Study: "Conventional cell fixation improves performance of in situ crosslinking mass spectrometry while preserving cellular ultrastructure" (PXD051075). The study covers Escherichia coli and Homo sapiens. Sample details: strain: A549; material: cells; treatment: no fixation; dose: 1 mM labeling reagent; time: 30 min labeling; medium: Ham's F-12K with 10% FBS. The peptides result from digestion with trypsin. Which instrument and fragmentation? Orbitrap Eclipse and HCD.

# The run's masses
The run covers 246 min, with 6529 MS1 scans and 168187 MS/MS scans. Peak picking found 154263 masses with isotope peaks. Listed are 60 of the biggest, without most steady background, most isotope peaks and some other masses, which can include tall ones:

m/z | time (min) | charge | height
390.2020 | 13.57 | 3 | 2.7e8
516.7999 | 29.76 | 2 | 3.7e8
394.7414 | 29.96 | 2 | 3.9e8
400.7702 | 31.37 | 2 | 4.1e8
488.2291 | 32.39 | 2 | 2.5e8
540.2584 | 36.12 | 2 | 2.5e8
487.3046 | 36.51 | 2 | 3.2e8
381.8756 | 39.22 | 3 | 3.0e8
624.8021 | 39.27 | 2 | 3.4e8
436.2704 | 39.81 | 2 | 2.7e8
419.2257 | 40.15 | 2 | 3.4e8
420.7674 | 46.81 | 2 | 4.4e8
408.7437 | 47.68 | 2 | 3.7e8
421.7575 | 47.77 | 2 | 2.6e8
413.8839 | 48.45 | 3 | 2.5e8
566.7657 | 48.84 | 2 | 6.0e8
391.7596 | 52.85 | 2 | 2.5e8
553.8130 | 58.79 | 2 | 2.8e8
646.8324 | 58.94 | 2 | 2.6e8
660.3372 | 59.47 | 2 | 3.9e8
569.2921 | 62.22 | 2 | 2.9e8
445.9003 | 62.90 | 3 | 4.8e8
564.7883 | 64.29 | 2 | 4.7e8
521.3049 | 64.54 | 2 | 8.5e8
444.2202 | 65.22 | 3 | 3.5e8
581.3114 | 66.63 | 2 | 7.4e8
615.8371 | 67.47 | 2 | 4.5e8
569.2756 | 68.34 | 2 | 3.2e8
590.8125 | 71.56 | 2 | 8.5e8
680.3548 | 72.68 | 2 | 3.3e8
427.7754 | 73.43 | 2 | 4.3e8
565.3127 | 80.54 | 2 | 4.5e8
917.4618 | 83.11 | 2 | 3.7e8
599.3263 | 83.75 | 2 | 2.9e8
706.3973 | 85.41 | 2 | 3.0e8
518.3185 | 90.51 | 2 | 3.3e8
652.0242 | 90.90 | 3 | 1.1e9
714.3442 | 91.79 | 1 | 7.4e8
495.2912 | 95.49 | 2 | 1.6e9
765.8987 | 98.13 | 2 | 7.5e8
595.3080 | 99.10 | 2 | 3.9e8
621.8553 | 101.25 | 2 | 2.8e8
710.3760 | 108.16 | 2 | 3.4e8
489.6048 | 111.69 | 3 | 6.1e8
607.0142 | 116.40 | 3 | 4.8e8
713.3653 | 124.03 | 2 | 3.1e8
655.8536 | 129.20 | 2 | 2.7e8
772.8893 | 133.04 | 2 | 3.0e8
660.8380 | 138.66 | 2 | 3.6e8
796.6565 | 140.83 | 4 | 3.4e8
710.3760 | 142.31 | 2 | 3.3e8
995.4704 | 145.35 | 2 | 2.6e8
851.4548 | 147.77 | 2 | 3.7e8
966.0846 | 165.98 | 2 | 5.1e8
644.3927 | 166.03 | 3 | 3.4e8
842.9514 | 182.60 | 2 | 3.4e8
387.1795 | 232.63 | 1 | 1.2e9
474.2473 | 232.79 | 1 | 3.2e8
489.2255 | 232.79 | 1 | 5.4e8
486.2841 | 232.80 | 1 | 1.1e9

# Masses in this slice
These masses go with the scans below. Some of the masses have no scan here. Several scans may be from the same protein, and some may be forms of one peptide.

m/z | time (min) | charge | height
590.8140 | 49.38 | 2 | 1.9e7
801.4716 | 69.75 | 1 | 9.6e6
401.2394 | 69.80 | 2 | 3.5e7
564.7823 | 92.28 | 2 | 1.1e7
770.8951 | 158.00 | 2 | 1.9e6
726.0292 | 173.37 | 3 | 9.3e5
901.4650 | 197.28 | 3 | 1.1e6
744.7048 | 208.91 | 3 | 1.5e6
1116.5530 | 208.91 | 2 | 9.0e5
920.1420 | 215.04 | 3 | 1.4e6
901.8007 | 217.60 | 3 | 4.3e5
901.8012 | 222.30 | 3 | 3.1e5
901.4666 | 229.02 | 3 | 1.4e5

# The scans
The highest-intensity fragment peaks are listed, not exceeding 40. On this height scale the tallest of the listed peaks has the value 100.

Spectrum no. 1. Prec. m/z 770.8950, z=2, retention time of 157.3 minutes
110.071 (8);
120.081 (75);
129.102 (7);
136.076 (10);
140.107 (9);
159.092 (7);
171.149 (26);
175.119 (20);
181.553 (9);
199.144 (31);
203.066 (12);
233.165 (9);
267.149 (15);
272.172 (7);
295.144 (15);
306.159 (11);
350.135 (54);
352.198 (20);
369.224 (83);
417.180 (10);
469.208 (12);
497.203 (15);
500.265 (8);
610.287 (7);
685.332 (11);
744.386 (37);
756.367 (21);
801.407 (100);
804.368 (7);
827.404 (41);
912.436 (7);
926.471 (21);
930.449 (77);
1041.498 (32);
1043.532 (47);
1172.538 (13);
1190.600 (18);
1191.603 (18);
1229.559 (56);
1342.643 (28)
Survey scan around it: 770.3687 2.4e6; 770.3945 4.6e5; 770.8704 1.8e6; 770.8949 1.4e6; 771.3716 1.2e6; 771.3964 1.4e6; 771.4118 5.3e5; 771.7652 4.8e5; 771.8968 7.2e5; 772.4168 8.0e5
Matches:
#1 VVIGMDVAASEFFR [0.99]
Fragment annotation:
  175.119 y1
  685.332 y5
  756.367 y6
  827.404 y7
  926.471 y8
  1041.498 y9
  1172.538 y10
  1229.559 y11
  1342.643 y12
  199.144 b2
  171.149 a2
  417.180 internal-IGMD
  120.081 F immonium
Probably mixed in: SDFFLEGPFMPPR [z=2] - b2 203.066, y2 272.172, b3 350.135, y3 369.224, b4 497.203, y4 500.265, b5 610.287, y6 744.386, y7 801.407, y8 930.449, y9 1043.532, y10 1190.600

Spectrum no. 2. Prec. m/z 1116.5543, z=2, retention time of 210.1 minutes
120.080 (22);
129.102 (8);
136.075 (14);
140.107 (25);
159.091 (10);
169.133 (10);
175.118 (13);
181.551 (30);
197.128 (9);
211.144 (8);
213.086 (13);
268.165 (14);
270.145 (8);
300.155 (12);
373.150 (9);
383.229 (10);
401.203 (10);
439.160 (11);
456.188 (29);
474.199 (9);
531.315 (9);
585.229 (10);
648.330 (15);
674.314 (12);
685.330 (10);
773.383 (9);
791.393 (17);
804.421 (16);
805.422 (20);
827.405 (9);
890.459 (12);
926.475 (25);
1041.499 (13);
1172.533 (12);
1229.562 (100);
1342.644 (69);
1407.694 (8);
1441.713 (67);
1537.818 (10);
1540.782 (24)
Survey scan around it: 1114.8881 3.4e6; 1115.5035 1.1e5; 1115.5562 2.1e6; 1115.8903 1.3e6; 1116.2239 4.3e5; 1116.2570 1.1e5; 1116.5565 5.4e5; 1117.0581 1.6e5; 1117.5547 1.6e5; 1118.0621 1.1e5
Against scan 1, the neutral mass is about 691.32 Da heavier. Recurring here: scan 1's y1, y5, y7, y8, y9, y10, y11 and y12. Shifted by that mass: that scan's b2 to 890.459 (b8 here).
Matches:
#1 AGYTDK(+56.03)VVIGMDVAASEFFR [0.90]
Fragment annotation:
  175.118 y1
  685.330 y5
  827.405 y7
  926.475 y8
  1041.499 y9
  1172.533 y10
  1229.562 y11
  1342.644 y12
  1441.713 y13
  1540.782 y14
  791.393 b7
  890.459 b8
  674.314 b6-H2O
  773.383 b7-H2O
  300.155 internal-DK(+56.03)
  401.203 internal-TDK(+56.03)
  120.080 F immonium
  136.075 Y immonium

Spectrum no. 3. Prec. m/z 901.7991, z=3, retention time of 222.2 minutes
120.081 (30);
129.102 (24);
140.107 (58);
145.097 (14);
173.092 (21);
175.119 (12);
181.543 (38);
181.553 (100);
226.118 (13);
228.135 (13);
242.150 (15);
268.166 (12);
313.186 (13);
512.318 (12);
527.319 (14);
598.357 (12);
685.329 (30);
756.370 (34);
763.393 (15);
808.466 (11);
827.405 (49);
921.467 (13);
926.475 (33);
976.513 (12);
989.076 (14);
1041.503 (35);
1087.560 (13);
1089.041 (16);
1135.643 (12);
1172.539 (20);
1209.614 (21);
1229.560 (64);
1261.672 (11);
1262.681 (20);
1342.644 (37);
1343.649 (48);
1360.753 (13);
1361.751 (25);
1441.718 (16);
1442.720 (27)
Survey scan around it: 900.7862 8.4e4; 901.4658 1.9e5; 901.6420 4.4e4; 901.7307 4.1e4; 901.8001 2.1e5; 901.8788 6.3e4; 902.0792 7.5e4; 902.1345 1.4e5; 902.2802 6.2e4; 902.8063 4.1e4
Matches:
#1 TAIGKAGYTDK(+57.02)VVIGMDVAASEFFR [0.30]
#2 TAIGK(+57.02)AGYTDKVVIGMDVAASEFFR [0.30]
#3 TAIGKAGYTD(+57.02)KVVIGMDVAASEFFR [0.05]
Fragment annotation, assuming the first:
  175.119 y1
  685.329 y5
  756.370 y6
  827.405 y7
  926.475 y8
  1041.503 y9
  1172.539 y10
  1229.560 y11
  1342.644 y12
  1441.718 y13
  1209.614 y22++
  173.092 b2
  1262.681 b12
  1361.751 b13
  268.166 b3-H2O
  145.097 a2
  242.150 internal-AIG
  120.081 F immonium
  1343.649 y12 M+1
  1442.720 y13 M+1

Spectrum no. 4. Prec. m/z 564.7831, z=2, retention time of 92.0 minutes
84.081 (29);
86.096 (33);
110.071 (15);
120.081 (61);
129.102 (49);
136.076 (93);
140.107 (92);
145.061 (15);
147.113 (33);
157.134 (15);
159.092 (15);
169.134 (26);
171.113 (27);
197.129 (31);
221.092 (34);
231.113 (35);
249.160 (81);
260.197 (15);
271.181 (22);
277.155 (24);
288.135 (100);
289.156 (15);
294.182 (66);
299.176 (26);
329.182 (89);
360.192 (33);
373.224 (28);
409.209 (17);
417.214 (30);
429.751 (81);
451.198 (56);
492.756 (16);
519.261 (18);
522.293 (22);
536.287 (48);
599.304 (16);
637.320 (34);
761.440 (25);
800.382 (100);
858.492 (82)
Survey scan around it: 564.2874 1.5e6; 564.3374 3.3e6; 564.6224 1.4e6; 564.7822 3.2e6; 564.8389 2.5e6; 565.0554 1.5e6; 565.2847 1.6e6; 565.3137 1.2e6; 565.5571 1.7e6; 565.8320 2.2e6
Matches:
#1 SGK(+56.03)YDLDFK [0.90]
Fragment annotation:
  147.113 y1
  294.182 y2
  409.209 y3
  522.293 y4
  637.320 y5
  800.382 y6
  492.756 y7++
  145.061 b2
  329.182 b3
  129.102 y1-H2O
  277.155 y2-NH3
  84.081 K-NH3 immonium
  86.096 L/I immonium
  120.081 F immonium
  136.076 Y immonium

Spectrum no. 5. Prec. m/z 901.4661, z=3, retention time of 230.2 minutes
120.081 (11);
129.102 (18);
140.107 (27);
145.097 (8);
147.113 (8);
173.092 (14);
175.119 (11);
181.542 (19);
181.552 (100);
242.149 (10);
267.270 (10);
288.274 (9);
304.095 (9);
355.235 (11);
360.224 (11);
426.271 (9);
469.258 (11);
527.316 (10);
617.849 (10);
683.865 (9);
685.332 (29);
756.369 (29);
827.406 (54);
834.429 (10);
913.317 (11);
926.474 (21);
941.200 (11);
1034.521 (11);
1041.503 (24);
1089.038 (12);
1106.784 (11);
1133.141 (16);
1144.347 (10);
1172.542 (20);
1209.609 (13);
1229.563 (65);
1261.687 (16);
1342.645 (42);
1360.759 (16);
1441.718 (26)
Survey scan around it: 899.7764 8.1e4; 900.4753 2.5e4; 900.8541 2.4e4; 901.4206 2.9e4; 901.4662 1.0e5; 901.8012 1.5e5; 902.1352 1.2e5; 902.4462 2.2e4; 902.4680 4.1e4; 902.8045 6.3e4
Compared with scan 2, the neutral mass is about 470.28 Da heavier. The peaks in common include scan 2's y5, y7, y8, y9, y10, y11, y12 and y13. Shifted by that mass: that scan's b7 to 1261.687 (b12 here), b8 to 1360.759 (b13 here).
Matches:
#1 TAIGK(+56.03)AGYTDKVVIGMDVAASEFFR [0.85]
#2 TAIGKAGYTDK(+56.03)VVIGMDVAASEFFR [0.05]
Fragment annotation, assuming the first:
  175.119 y1
  469.258 y3
  685.332 y5
  756.369 y6
  827.406 y7
  926.474 y8
  1041.503 y9
  1172.542 y10
  1229.563 y11
  1342.645 y12
  1441.718 y13
  173.092 b2
  527.316 b5
  1034.521 b10
  1261.687 b12
  1360.759 b13
  145.097 a2
  242.149 internal-GK(+56.03)
  304.095 internal-GMD
  355.235 internal-IGK(+56.03)
  426.271 internal-AIGK(+56.03)
  120.081 F immonium

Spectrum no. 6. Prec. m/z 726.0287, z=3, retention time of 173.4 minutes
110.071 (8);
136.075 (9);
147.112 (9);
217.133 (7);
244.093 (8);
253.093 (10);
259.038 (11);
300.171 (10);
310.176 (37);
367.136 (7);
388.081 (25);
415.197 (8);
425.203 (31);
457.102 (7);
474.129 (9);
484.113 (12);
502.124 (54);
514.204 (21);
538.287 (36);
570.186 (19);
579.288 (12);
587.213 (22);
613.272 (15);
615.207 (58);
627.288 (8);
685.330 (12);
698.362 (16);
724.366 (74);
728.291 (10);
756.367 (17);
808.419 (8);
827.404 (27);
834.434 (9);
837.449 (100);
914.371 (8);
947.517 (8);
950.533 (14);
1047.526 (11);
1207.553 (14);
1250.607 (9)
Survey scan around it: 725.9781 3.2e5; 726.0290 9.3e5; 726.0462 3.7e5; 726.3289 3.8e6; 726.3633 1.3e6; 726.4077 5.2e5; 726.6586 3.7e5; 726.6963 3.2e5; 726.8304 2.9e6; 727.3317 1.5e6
Compared with scan 2, the neutral mass is about 56.03 Da lighter. The peaks in common include that scan's y5 and y7. Shifted by that mass: that scan's b8 to 834.434.
Matches:
#1 AGYTDKVVIGMDVAASEFFR [0.90]
Fragment annotation:
  685.330 y5
  756.367 y6
  827.404 y7
  834.434 b8
  947.517 b9
  1250.607 b12
  136.075 Y immonium

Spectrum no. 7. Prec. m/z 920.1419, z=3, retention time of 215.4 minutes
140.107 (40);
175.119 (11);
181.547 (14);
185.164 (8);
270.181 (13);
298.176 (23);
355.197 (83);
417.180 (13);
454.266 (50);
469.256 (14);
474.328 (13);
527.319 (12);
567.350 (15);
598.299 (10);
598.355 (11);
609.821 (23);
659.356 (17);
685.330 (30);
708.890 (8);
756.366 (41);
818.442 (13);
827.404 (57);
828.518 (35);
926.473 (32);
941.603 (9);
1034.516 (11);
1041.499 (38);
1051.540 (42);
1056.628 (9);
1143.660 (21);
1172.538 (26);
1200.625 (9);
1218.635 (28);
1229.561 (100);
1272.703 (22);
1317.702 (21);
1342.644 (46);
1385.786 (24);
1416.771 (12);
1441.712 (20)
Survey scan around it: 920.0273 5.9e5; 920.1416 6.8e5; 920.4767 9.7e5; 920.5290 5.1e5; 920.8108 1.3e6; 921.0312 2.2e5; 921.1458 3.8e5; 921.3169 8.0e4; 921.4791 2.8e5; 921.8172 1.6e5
Matches:
#1 TAIGK(+56.03)AGYTDK(+56.03)VVIGMDVAASEFFR [0.35]
Fragment annotation:
  175.119 y1
  469.256 y3
  598.299 y4
  685.330 y5
  756.366 y6
  827.404 y7
  926.473 y8
  1041.499 y9
  1172.538 y10
  1229.561 y11
  1342.644 y12
  1441.712 y13
  527.319 b5
  598.355 b6
  818.442 b8
  1034.516 b10
  1218.635 b11
  609.821 b11++
  1317.702 b12
  659.356 b12++
  1416.771 b13
  708.890 b13++
  1200.625 b11-H2O
  270.181 internal-VIG
  417.180 internal-IGMD

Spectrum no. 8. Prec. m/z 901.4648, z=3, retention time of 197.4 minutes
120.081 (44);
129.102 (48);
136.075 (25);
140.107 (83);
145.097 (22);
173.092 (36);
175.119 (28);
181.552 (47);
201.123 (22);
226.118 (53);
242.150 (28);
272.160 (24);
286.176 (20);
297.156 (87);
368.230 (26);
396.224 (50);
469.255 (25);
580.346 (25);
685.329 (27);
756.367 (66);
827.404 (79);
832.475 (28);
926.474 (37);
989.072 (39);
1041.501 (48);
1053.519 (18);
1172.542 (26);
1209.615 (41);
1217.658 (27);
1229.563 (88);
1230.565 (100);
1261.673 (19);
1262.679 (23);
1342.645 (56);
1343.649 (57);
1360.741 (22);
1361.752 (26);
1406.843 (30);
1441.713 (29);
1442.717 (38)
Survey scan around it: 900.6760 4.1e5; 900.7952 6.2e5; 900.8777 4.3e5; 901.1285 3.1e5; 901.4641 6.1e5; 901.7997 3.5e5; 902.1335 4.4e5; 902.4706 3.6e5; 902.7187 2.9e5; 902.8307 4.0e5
The same precursor as scan 5, but 33 min earlier. Shared peaks include scan 5's y6, y7, y8, y9, y10, y11, y12 and y13.
Matches:
#1 TAIGK(+56.03)AGYTDKVVIGMDVAASEFFR [0.65]
#2 TAIGKAGYTDK(+56.03)VVIGMDVAASEFFR [0.25]
Fragment annotation, assuming the first:
  175.119 y1
  469.255 y3
  685.329 y5
  756.367 y6
  827.404 y7
  926.474 y8
  1041.501 y9
  1172.542 y10
  1229.563 y11
  1342.645 y12
  1441.713 y13
  173.092 b2
  286.176 b3
  1261.673 b12
  1360.741 b13
  580.346 b6-H2O
  145.097 a2
  242.150 internal-GK(+56.03)
  120.081 F immonium
  136.075 Y immonium
  1230.565 y11 M+1
  1262.679 b12 M+1
  1343.649 y12 M+1
  1361.752 b13 M+1
  1442.717 y13 M+1

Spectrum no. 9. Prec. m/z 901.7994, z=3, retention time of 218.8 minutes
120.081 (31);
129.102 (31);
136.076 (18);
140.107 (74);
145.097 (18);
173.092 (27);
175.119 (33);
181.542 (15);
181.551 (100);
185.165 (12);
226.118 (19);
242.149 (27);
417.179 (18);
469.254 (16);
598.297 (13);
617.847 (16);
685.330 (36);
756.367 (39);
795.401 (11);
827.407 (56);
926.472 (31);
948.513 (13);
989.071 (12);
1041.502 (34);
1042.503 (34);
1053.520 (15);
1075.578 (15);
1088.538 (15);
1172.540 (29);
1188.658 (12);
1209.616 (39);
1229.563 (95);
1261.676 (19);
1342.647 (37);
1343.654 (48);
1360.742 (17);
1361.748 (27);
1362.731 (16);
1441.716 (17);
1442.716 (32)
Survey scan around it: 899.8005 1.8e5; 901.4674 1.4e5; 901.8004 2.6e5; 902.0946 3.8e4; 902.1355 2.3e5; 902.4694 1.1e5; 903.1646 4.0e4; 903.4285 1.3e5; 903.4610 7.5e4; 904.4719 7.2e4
Compared with scan 5, this peptide measures about 1.00 Da heavier. The peaks in common include that scan's y6, y7, y8, y9, y10, y11, y12 and y13. Shifted by that mass: that scan's b13 to 1361.748.
Matches:
#1 TAIGK(+57.02)AGYTDKVVIGMDVAASEFFR [0.65]
Fragment annotation:
  175.119 y1
  469.254 y3
  598.297 y4
  685.330 y5
  756.367 y6
  827.407 y7
  926.472 y8
  1041.502 y9
  1172.540 y10
  1229.563 y11
  1342.647 y12
  1441.716 y13
  1088.538 y20++
  1209.616 y22++
  173.092 b2
  1361.748 b13
  145.097 a2
  242.149 internal-AIG
  417.179 internal-IGMD
  120.081 F immonium
  136.076 Y immonium
  1042.503 y9 M+1
  1343.654 y12 M+1

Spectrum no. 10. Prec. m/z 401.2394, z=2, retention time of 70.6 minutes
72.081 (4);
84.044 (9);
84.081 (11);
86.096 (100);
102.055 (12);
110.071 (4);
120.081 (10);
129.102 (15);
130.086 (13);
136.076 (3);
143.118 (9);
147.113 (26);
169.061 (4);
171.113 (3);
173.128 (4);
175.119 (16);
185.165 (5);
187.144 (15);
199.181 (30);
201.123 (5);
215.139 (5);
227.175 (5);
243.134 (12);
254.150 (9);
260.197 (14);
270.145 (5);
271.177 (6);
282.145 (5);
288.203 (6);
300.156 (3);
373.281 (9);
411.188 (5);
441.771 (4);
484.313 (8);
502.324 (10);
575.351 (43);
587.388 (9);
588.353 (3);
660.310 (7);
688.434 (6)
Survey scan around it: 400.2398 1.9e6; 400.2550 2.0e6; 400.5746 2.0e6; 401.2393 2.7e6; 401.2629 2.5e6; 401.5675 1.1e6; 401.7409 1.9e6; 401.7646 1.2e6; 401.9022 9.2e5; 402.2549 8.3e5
Matches:
#1 EGLELLK [0.95]
Fragment annotation:
  147.113 y1
  260.197 y2
  373.281 y3
  502.324 y4
  300.156 b3
  129.102 y1-H2O
  130.086 y1-NH3
  484.313 y4-H2O
  169.061 b2-H2O
  282.145 b3-H2O
  411.188 b4-H2O
  102.055 a1
  143.118 internal-GL-CO
  171.113 internal-GL
  199.181 internal-LL-CO
  215.139 internal-LE-CO
  227.175 internal-LL
  243.134 internal-LE
  84.044 E-H2O immonium
  84.081 K-NH3 immonium
  86.096 L/I immonium

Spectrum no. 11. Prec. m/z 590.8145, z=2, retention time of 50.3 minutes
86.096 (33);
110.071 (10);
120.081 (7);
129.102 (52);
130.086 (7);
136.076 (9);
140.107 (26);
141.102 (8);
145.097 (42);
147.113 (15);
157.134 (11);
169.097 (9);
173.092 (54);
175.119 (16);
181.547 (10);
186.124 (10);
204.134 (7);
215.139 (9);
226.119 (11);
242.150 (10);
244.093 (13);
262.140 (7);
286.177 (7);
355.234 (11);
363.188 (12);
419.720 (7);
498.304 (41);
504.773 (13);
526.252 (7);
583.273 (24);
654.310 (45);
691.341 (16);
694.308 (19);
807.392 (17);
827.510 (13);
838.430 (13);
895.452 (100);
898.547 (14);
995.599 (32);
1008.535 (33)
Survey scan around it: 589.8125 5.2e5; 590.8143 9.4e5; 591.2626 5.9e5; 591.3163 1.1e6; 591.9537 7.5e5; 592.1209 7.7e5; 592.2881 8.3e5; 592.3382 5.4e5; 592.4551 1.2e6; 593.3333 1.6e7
Matches:
#1 TAIGK(+56.03)AGYTDK [0.90]
Fragment annotation:
  147.113 y1
  262.140 y2
  363.188 y3
  526.252 y4
  583.273 y5
  654.310 y6
  838.430 y7
  419.720 y7++
  895.452 y8
  1008.535 y9
  504.773 y9++
  173.092 b2
  286.177 b3
  129.102 y1-H2O
  130.086 y1-NH3
  145.097 a2
  242.150 internal-GK(+56.03)
  355.234 internal-IGK(+56.03)
  86.096 L/I immonium
  136.076 Y immonium

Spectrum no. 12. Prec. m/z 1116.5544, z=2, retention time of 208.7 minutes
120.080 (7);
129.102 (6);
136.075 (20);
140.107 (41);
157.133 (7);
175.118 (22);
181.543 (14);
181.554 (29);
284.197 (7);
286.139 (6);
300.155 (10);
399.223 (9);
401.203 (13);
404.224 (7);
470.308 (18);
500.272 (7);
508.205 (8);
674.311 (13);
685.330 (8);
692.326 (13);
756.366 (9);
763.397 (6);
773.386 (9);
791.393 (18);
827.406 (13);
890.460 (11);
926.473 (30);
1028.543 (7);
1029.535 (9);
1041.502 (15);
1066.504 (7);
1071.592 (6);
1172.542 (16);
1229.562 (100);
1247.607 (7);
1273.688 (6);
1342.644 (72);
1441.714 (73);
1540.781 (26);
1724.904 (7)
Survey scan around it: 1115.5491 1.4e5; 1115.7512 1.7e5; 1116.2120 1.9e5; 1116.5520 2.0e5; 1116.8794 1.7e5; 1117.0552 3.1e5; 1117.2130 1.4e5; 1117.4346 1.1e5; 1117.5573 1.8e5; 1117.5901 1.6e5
The same precursor as scan 2. The peaks in common include scan 2's y7, y8, y9, y10, y11, y12, y13 and y14.
Matches:
#1 AGYTDK(+56.03)VVIGMDVAASEFFR [0.90]
Fragment annotation:
  175.118 y1
  685.330 y5
  756.366 y6
  827.406 y7
  926.473 y8
  1041.502 y9
  1172.542 y10
  1229.562 y11
  1342.644 y12
  1441.714 y13
  1540.781 y14
  1724.904 y15
  508.205 b5
  692.326 b6
  791.393 b7
  890.460 b8
  674.311 b6-H2O
  773.386 b7-H2O
  763.397 a7
  284.197 internal-K(+56.03)V
  286.139 internal-DVA
  300.155 internal-DK(+56.03)
  399.223 internal-DK(+56.03)V
  401.203 internal-TDK(+56.03)
  500.272 internal-TDK(+56.03)V
  120.080 F immonium
  136.075 Y immonium

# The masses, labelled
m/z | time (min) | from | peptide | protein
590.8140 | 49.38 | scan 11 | TAIGK(+56.03)AGYTDK | ENO1
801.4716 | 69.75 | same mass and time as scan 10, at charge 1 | EGLELLK | ENO1 (or a close relative)
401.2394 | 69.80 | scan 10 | EGLELLK | ENO1 (or a close relative)
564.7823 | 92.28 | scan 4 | SGK(+56.03)YDLDFK | ENO1
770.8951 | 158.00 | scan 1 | VVIGMDVAASEFFR | ENO1
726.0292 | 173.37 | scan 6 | AGYTDKVVIGMDVAASEFFR | ENO1
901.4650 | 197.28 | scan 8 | TAIGK(+56.03)AGYTDKVVIGMDVAASEFFR (site uncertain) | ENO1
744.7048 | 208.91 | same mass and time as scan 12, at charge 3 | AGYTDK(+56.03)VVIGMDVAASEFFR | ENO1
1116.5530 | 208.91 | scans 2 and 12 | AGYTDK(+56.03)VVIGMDVAASEFFR | ENO1
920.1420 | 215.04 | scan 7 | TAIGK(+56.03)AGYTDK(+56.03)VVIGMDVAASEFFR (only a guess) | ENO1, if the peptide is right
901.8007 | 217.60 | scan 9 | TAIGK(+57.02)AGYTDKVVIGMDVAASEFFR (uncertain) | ENO1, if the peptide is right
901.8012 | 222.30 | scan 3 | TAIGKAGYTDK(+57.02)VVIGMDVAASEFFR (only a guess) | ENO1, if the peptide is right
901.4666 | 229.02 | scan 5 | TAIGK(+56.03)AGYTDKVVIGMDVAASEFFR (site uncertain) | ENO1

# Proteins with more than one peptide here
- Scans 1, 2, 4, 5, 6, 8, 10, 11 and 12: 6 peptides of Alpha-enolase (ENO1, P06733). These scans cover residues 222-262 of its 434 residues. 1 of the peptides could also come from a close relative. Scans 3, 7 and 9 may belong here too.